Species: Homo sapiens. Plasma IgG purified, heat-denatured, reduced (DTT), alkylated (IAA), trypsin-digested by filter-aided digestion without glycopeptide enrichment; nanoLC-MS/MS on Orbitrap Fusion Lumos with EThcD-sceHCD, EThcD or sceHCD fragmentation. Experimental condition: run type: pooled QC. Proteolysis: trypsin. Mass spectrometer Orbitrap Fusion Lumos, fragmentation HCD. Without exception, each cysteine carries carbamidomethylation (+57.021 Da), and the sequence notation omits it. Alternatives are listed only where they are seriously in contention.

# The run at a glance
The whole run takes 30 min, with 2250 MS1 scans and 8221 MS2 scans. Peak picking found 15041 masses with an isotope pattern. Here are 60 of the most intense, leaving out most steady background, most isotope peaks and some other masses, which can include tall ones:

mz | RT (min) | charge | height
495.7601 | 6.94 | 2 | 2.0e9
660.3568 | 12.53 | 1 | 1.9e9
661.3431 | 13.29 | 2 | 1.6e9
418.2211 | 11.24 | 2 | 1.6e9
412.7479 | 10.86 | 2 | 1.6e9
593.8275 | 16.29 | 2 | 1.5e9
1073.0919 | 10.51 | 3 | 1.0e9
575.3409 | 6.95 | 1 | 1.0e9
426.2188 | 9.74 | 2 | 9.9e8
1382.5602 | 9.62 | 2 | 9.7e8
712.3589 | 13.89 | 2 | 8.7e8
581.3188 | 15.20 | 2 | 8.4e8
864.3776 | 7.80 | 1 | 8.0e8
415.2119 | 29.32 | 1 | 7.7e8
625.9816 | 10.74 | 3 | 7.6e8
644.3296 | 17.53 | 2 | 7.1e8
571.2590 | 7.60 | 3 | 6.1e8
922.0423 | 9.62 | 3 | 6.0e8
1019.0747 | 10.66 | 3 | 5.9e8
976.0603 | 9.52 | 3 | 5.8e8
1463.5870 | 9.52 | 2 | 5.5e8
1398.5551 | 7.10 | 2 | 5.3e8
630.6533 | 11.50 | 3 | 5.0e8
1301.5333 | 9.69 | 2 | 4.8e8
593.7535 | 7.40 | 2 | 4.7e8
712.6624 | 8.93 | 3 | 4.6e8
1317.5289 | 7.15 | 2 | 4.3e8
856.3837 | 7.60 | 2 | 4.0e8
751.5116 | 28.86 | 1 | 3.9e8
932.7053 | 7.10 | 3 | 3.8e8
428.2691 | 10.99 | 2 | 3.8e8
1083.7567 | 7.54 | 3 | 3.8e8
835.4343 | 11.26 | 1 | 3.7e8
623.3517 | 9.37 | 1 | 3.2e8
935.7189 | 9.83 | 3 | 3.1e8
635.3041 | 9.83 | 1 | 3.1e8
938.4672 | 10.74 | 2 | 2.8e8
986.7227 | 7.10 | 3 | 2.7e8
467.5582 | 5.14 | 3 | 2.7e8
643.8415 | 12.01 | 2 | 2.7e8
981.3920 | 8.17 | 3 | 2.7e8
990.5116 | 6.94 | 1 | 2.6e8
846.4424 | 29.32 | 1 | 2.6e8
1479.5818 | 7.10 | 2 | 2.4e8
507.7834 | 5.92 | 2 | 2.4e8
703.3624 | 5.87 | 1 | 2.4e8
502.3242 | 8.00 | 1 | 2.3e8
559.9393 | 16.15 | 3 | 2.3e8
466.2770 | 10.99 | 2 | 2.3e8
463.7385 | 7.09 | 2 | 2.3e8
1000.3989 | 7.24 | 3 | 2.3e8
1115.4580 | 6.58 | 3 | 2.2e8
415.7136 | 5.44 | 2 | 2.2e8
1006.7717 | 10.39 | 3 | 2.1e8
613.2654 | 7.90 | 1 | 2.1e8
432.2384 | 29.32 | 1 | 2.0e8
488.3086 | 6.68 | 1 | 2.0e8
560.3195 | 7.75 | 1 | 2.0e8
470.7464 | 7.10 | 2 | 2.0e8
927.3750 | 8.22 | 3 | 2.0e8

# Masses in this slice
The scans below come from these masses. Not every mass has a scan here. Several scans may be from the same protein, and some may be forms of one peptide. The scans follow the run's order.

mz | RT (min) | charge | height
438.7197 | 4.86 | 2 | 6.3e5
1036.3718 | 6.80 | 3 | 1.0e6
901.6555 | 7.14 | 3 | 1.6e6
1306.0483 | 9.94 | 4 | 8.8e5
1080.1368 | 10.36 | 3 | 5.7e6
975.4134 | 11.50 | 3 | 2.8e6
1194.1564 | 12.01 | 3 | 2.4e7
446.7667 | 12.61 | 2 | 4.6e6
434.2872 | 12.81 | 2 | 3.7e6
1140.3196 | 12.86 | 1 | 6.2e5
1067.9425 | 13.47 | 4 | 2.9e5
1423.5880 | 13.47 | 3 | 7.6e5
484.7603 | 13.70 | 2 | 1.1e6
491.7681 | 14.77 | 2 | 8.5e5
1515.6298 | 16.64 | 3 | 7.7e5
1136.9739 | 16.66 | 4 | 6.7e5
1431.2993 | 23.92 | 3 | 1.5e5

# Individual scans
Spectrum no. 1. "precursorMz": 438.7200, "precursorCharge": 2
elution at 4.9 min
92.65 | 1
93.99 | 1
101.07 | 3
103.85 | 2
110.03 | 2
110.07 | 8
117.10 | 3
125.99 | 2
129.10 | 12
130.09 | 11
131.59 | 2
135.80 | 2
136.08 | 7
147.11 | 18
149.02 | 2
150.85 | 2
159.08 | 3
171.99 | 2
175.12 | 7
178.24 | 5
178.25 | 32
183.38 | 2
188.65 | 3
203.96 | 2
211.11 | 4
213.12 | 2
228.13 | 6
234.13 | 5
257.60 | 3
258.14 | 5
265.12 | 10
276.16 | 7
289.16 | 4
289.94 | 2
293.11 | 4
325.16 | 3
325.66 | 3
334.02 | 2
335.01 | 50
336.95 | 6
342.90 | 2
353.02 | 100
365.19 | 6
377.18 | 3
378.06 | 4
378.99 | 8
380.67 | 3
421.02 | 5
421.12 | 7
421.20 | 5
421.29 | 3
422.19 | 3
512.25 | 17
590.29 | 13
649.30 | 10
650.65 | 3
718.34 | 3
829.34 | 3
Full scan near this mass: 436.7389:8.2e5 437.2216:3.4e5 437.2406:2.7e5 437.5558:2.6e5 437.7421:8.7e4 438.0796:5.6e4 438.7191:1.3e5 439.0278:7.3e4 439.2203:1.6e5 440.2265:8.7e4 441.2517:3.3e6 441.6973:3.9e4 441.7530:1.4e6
ID: VQHSSYR (prob. 0.65)
Protein: Programmed cell death 1 ligand 1 (CD274, Q9NZQ7), if the peptide is right
Interpreted peaks:
175.12  y1
512.25  y4
649.30  y5
325.16  y5(2+)
228.13  b2
365.19  b3
380.67  y6-NH3(2+)
211.11  b2-NH3
101.07  Imm-Q
110.07  Imm-H
136.08  Imm-Y

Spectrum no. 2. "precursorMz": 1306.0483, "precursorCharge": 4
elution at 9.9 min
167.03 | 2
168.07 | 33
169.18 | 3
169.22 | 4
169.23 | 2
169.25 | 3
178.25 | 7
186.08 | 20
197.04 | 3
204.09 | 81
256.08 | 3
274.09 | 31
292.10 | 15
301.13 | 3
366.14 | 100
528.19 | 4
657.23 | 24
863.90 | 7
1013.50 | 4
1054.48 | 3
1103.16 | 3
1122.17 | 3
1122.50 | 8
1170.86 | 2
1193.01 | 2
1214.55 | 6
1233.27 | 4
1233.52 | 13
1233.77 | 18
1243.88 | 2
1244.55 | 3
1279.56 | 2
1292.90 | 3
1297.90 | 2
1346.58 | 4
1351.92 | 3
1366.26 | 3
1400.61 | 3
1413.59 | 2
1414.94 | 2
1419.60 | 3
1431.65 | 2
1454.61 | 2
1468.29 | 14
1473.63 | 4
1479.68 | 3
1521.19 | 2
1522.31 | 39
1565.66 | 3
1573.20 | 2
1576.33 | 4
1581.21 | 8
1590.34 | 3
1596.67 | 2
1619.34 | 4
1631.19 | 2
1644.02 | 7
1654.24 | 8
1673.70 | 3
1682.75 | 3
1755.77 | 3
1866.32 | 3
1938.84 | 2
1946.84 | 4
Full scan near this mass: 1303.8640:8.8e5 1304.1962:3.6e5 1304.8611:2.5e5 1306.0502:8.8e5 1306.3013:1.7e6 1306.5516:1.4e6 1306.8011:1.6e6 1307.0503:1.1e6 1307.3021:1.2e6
ID: no peptide assigned

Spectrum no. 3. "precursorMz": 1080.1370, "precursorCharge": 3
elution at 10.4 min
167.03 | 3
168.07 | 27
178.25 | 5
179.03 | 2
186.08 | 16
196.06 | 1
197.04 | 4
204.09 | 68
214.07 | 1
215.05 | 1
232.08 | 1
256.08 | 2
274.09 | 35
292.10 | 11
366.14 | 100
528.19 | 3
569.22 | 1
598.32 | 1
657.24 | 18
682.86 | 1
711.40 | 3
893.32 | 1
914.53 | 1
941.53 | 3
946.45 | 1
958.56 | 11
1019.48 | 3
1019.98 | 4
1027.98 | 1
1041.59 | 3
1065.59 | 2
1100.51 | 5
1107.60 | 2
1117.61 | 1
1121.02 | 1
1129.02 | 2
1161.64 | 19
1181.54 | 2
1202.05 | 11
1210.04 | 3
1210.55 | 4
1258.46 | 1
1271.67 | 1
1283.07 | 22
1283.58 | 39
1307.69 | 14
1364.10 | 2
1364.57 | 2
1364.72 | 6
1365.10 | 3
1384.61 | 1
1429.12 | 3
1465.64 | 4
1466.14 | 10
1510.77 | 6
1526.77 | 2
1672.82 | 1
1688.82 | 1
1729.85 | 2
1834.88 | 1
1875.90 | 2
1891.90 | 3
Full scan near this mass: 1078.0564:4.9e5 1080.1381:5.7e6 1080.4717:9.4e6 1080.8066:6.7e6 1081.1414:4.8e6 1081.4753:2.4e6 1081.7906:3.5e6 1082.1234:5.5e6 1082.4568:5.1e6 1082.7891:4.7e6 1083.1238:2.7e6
ID: TPLTANITK plus an N-glycan near 2280 Da; its composition is open (prob. 0.90)
Protein: Immunoglobulin alpha-2 heavy chain (P0DOX2) (or a close relative)
Interpreted peaks:
598.32  b6
711.40  b7
168.07  ox HexNAc-2H2O
186.08  ox HexNAc-H2O
204.09  ox HexNAc
366.14  ox HexHexNAc
528.19  ox Hex2HexNAc
682.86  Y2(2+)
958.56  Y0
1161.64  Y1
1307.69  Y1+Fuc
1364.72  Y2
1510.77  Y2+Fuc
1526.77  Y3
1688.82  Y4

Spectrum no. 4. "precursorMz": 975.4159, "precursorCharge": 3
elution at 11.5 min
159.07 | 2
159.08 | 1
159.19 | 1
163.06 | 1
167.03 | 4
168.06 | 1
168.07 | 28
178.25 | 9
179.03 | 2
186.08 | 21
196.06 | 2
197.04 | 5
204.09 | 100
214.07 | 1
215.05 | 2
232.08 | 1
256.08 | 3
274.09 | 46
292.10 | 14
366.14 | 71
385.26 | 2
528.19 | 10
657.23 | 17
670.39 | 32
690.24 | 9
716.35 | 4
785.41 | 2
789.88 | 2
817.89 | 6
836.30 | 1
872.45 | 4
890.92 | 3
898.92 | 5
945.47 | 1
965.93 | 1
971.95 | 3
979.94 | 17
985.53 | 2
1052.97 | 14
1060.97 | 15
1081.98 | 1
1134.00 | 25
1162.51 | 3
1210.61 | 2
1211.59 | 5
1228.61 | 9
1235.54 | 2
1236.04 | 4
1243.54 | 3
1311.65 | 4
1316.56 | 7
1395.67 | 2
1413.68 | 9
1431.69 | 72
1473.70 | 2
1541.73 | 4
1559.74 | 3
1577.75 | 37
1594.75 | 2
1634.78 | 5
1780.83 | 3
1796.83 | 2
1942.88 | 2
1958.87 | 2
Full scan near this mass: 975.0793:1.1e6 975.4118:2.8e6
ID: EN(+1694.60)ISDPTSPLR selected as M+1 (prob. 0.90)
Protein: Immunoglobulin J chain (JCHAIN, P01591)
Interpreted peaks:
385.26  y3
670.39  y6
785.41  y7
872.45  y8
985.53  y9
168.07  ox HexNAc-2H2O
186.08  ox HexNAc-H2O
204.09  ox HexNAc
274.09  ox NeuAc-H2O
292.10  ox NeuAc
366.14  ox HexHexNAc
528.19  ox Hex2HexNAc
657.23  ox HexHexNAcNeuAc
716.35  Y1(2+)
817.89  Y2(2+)
890.92  Y2+Fuc(2+)
898.92  Y3(2+)
979.94  Y4(2+)
1060.97  Y5(2+)
1228.61  Y0
1431.69  Y1
1577.75  Y1+Fuc
1634.78  Y2
1780.83  Y2+Fuc
1796.83  Y3
1958.87  Y4

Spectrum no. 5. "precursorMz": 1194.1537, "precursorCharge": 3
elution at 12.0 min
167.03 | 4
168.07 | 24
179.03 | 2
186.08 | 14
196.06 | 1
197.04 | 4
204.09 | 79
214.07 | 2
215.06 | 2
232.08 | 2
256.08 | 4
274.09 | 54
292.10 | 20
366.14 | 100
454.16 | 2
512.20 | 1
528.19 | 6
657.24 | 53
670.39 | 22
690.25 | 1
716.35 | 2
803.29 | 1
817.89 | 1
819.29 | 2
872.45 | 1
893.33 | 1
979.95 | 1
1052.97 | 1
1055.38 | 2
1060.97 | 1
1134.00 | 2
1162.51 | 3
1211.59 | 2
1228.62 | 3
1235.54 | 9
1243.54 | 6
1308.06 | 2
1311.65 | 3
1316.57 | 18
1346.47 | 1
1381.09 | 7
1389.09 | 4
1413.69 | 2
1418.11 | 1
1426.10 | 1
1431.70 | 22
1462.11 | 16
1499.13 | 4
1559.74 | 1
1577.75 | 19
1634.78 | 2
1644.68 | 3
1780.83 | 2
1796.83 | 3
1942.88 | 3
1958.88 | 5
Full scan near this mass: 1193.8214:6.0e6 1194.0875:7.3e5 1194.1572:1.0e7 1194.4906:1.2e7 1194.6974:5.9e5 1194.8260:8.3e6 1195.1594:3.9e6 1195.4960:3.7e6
ID: EN(+2350.83)ISDPTSPLR selected as M+1 (prob. 0.90)
Protein: Immunoglobulin J chain (JCHAIN, P01591)
Interpreted peaks:
670.39  y6
872.45  y8
168.07  ox HexNAc-2H2O
186.08  ox HexNAc-H2O
204.09  ox HexNAc
274.09  ox NeuAc-H2O
292.10  ox NeuAc
366.14  ox HexHexNAc
512.20  ox HexHexNAcFuc
528.19  ox Hex2HexNAc
657.24  ox HexHexNAcNeuAc
716.35  Y1(2+)
817.89  Y2(2+)
979.95  Y4(2+)
1060.97  Y5(2+)
1228.62  Y0
1431.70  Y1
1577.75  Y1+Fuc
1634.78  Y2
1780.83  Y2+Fuc
1796.83  Y3
1958.88  Y4

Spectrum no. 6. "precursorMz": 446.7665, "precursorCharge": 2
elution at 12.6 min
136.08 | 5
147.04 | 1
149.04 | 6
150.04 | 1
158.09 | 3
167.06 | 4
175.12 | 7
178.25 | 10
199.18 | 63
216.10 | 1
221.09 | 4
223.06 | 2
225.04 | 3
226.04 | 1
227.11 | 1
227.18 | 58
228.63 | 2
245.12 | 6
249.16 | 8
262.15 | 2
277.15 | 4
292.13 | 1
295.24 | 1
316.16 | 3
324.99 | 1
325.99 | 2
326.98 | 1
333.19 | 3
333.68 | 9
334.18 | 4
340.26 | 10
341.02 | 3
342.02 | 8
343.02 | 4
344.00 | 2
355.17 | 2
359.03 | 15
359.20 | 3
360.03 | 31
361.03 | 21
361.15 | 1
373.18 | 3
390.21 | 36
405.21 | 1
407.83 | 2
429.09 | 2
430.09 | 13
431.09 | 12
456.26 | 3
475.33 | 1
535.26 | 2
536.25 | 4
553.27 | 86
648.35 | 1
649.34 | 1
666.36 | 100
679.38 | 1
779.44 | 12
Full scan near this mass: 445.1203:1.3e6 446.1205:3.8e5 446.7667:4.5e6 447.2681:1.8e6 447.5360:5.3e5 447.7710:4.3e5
ID: unknown

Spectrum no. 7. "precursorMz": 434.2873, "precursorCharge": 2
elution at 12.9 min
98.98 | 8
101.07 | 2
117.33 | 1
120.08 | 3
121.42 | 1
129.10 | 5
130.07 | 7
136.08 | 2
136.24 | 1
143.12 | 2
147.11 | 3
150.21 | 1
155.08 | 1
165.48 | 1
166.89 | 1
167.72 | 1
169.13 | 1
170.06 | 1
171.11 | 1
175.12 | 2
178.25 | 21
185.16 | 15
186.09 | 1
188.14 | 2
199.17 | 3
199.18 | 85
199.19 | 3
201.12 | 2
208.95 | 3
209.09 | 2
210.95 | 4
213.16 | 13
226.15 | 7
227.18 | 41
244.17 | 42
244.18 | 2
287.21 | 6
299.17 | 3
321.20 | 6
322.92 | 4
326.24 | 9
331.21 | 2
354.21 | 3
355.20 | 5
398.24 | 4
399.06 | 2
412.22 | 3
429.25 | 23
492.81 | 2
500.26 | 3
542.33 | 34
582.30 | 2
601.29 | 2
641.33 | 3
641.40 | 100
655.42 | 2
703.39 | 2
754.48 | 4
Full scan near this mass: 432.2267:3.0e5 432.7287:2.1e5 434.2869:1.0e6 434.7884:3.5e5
ID: no peptide assigned

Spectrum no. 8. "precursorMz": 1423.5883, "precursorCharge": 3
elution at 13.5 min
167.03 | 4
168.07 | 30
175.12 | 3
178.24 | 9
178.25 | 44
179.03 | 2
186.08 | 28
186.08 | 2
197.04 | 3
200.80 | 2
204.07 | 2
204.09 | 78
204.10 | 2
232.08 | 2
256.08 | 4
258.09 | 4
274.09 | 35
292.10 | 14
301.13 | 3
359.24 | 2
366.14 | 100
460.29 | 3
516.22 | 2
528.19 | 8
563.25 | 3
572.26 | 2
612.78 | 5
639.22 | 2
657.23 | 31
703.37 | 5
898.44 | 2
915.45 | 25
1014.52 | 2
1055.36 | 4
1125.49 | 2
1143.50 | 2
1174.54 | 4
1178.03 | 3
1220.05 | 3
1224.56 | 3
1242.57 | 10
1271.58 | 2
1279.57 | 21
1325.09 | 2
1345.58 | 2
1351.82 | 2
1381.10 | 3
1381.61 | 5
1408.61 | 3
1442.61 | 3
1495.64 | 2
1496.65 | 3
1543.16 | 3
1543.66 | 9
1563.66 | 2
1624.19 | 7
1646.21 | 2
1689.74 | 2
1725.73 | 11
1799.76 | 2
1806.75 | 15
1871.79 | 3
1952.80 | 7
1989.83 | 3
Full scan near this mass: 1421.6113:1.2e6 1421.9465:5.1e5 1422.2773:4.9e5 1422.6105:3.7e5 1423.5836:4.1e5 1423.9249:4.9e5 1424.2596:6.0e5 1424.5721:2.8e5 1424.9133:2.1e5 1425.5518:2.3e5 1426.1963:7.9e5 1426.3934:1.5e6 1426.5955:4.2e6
ID: GLTFQQN(+1913.68)ASSM(+15.99)CVPDQDTAIR (prob. 0.90)
Protein: Immunoglobulin heavy constant mu (IGHM, P01871) (or a close relative)
Interpreted peaks:
175.12  y1
359.24  y3
460.29  y4
703.37  y6
915.45  y8
1014.52  y9
1174.54  y10
1408.61  y12
1495.64  y13
168.07  ox HexNAc-2H2O
186.08  ox HexNAc-H2O
204.09  ox HexNAc
274.09  ox NeuAc-H2O
292.10  ox NeuAc
366.14  ox HexHexNAc
528.19  ox Hex2HexNAc
657.23  ox HexHexNAcNeuAc
1178.03  Y0(2+)
1279.57  Y1(2+)
1381.10  Y2(2+)
1543.16  Y4(2+)
1624.19  Y5(2+)
1381.61  Y2(2+) 13C
1543.66  Y4(2+) 13C

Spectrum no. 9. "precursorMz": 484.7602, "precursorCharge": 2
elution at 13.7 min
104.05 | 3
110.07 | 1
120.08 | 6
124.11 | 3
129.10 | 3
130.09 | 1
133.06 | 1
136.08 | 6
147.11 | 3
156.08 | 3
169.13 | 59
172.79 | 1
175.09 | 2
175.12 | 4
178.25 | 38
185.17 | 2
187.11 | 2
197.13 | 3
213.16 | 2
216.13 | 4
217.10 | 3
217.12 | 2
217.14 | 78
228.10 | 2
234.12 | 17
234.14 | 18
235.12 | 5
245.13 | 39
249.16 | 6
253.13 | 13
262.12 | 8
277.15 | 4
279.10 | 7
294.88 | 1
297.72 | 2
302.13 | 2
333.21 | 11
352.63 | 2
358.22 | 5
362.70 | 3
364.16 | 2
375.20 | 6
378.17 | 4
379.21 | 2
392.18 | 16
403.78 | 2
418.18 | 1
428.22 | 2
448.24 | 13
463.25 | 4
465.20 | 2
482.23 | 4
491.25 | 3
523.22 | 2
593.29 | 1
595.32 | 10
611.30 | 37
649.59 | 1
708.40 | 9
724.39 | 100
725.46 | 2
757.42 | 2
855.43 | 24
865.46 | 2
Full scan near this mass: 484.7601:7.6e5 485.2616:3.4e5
ID: LMIYDVSK (prob. 0.99)
Protein: Immunoglobulin lambda variable 2-11 (IGLV2-11, P01706)
Interpreted peaks:
147.11  y1
234.14  y2
333.21  y3
448.24  y4
611.30  y5
724.39  y6
362.70  y6(2+)
855.43  y7
428.22  y7(2+)
245.13  b2
358.22  b3
129.10  y1-H2O
130.09  y1-NH3
216.13  y2-H2O
593.29  y5-H2O
217.14  a2
187.11  internal-VS
249.16  internal-IY-CO
277.15  internal-IY
279.10  internal-YD
302.13  internal-DVS
378.17  internal-YDV
392.18  internal-IYD
465.20  internal-YDVS
491.25  internal-IYDV
523.22  internal-MIYD
104.05  Imm-M
136.08  Imm-Y

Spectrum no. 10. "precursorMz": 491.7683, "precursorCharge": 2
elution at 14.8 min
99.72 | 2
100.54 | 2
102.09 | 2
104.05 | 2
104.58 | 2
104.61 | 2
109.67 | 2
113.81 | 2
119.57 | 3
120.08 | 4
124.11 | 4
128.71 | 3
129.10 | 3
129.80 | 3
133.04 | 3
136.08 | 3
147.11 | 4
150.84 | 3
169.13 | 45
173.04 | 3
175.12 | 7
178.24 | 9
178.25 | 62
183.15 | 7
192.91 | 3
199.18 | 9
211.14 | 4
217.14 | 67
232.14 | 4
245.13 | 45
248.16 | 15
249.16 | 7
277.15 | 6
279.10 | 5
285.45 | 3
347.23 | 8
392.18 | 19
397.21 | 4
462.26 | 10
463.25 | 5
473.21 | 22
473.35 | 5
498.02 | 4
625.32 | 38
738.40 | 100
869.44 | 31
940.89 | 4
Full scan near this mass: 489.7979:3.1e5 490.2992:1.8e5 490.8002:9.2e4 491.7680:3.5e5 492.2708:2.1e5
ID: unassigned

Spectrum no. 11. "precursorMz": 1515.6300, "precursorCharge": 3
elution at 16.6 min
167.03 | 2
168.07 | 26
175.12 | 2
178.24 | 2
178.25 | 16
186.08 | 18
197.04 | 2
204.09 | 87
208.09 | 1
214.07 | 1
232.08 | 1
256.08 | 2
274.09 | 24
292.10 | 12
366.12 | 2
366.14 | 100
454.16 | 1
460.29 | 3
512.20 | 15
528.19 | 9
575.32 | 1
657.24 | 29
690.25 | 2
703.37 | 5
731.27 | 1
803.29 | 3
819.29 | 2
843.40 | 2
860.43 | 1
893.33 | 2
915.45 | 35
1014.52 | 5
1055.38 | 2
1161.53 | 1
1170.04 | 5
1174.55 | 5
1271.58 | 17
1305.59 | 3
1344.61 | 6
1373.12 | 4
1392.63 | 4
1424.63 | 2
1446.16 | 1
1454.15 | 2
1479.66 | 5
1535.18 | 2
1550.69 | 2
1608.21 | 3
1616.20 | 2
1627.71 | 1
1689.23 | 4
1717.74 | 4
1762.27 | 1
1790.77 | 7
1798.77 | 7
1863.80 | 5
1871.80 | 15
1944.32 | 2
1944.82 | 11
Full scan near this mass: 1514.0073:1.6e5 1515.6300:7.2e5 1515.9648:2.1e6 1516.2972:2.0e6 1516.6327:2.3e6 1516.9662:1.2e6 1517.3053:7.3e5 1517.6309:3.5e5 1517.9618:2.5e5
ID: GLTFQQNASSMCVPDQDTAIR carrying about 2206 Da of N-glycan of unsettled composition (prob. 0.90)
Protein: Immunoglobulin heavy constant mu (IGHM, P01871) (or a close relative)
Interpreted peaks:
175.12  y1
460.29  y4
575.32  y5
703.37  y6
915.45  y8
1014.52  y9
1174.55  y10
1305.59  y11
1392.63  y12
1479.66  y13
1550.69  y14
860.43  b8
1424.63  b13
843.40  b8-NH3
168.07  ox HexNAc-2H2O
186.08  ox HexNAc-H2O
204.09  ox HexNAc
274.09  ox NeuAc-H2O
292.10  ox NeuAc
366.14  ox HexHexNAc
512.20  ox HexHexNAcFuc
528.19  ox Hex2HexNAc
657.24  ox HexHexNAcNeuAc
1170.04  Y0(2+)
1271.58  Y1(2+)
1344.61  Y1+Fuc(2+)
1373.12  Y2(2+)
1446.16  Y2+Fuc(2+)
1454.15  Y3(2+)
1535.18  Y4(2+)
1616.20  Y5(2+)

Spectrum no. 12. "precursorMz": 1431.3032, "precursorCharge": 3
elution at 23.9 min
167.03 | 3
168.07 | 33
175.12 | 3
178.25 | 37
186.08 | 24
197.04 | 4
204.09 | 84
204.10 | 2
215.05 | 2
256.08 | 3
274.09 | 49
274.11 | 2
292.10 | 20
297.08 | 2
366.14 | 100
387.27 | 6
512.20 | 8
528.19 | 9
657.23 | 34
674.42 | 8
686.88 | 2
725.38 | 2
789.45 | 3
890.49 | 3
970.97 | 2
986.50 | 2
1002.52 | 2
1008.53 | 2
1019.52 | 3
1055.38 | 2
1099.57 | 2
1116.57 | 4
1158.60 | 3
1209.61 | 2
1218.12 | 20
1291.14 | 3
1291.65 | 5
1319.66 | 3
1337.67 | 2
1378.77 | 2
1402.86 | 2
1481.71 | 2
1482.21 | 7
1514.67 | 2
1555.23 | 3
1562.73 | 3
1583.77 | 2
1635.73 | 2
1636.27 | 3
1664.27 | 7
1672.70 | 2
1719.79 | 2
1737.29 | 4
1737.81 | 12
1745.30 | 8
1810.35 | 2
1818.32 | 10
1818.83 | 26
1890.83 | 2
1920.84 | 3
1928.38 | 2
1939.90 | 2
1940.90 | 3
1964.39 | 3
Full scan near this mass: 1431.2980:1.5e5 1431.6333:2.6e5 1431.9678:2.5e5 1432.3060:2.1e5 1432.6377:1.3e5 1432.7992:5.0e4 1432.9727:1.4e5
ID: LDAPTNLQFVN(+2059.73)ETDSTVLVR (prob. 0.90)
Protein: Fibronectin (FN1, P02751)
Interpreted peaks:
175.12  y1
387.27  y3
674.42  y6
789.45  y7
890.49  y8
1002.52  y18(2+)
725.38  b7
1099.57  b10
168.07  ox HexNAc-2H2O
186.08  ox HexNAc-H2O
204.09  ox HexNAc
274.09  ox NeuAc-H2O
292.10  ox NeuAc
366.14  ox HexHexNAc
512.20  ox HexHexNAcFuc
528.19  ox Hex2HexNAc
657.23  ox HexHexNAcNeuAc
1218.12  Y1(2+)
1291.14  Y1+Fuc(2+)
1319.66  Y2(2+)
1481.71  Y4(2+)
1562.73  Y5(2+)
1291.65  Y1+Fuc(2+) 13C

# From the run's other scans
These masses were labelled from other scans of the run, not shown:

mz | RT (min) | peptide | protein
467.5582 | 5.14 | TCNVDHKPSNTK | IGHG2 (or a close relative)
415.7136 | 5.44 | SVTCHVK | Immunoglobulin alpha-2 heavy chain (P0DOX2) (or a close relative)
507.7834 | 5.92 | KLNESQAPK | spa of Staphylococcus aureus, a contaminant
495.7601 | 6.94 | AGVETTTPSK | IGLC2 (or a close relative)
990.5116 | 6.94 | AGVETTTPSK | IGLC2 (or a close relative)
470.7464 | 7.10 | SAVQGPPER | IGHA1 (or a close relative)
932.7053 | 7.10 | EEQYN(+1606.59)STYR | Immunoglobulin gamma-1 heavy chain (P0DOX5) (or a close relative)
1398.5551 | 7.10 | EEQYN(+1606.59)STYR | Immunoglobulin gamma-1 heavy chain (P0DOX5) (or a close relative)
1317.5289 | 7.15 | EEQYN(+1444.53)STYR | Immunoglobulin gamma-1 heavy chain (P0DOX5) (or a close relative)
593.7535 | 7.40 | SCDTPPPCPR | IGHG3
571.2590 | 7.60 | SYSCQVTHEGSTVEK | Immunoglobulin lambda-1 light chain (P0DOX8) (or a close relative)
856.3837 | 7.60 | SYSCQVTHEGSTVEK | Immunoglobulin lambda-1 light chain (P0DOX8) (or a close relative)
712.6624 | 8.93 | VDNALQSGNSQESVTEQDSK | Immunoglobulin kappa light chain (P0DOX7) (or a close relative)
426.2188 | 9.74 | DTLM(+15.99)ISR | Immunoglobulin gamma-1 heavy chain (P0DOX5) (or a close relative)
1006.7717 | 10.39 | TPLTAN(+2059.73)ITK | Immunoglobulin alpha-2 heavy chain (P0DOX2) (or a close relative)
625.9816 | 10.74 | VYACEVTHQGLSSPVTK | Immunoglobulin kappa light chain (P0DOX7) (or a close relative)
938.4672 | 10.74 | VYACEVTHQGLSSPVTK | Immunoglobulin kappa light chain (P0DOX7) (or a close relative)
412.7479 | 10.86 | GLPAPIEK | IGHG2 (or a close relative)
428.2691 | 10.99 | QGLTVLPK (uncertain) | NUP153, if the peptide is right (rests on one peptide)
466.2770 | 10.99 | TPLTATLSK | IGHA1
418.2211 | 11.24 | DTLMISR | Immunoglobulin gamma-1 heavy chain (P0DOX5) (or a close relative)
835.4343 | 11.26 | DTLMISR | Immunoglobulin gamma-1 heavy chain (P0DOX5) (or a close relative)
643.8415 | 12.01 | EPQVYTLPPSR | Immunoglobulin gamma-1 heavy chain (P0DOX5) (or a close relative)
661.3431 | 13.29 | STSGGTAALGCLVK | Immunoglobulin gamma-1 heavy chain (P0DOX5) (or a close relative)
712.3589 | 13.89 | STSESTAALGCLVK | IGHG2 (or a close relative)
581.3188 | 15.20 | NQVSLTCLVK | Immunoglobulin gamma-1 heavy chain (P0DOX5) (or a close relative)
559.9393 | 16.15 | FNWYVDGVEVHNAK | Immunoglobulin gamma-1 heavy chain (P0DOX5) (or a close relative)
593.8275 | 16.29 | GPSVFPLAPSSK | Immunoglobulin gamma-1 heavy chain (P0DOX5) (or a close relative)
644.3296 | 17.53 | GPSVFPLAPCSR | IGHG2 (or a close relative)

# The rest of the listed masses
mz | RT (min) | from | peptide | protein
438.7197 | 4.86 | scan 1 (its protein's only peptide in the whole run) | VQHSSYR (uncertain) | CD274, if the peptide is right (rests on one peptide)
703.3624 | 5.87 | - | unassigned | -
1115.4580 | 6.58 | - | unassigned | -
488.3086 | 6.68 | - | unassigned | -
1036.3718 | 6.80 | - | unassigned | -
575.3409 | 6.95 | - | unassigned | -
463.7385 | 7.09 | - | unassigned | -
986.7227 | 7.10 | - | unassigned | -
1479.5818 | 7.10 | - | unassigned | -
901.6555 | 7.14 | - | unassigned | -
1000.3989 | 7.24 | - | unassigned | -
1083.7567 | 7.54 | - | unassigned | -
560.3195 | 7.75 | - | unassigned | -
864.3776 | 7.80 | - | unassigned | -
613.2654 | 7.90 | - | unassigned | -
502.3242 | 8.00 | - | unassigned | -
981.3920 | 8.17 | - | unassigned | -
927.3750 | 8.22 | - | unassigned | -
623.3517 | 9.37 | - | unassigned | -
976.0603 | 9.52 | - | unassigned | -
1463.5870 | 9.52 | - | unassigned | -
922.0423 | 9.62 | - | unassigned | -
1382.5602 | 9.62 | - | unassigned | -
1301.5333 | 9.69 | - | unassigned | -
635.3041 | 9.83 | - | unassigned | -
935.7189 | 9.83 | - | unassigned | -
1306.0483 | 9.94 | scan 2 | unassigned | -
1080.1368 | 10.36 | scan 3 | TPLTANITK with an N-glycan of about 2280 Da, composition not settled | Immunoglobulin alpha-2 heavy chain (P0DOX2) (or a close relative)
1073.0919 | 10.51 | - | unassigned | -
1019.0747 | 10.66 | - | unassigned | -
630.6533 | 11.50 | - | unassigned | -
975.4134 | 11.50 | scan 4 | EN(+1694.60)ISDPTSPLR selected as M+1 | JCHAIN
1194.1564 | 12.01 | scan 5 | EN(+2350.83)ISDPTSPLR selected as M+1 | JCHAIN
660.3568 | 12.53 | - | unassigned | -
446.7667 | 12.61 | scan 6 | unassigned | -
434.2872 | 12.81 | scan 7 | unassigned | -
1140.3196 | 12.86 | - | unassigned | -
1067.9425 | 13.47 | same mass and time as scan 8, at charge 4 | GLTFQQN(+1913.68)ASSM(+15.99)CVPDQDTAIR | IGHM (or a close relative)
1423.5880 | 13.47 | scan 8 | GLTFQQN(+1913.68)ASSM(+15.99)CVPDQDTAIR | IGHM (or a close relative)
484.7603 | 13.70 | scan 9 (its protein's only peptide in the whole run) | LMIYDVSK | IGLV2-11 (rests on one peptide)
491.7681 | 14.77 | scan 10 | unassigned | -
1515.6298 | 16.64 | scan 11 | GLTFQQNASSMCVPDQDTAIR with an N-glycan of about 2206 Da, composition not settled | IGHM (or a close relative)
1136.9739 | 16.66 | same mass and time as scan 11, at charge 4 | GLTFQQNASSMCVPDQDTAIR carrying about 2206 Da of N-glycan of unsettled composition | IGHM (or a close relative)
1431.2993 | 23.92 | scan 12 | LDAPTNLQFVN(+2059.73)ETDSTVLVR | FN1
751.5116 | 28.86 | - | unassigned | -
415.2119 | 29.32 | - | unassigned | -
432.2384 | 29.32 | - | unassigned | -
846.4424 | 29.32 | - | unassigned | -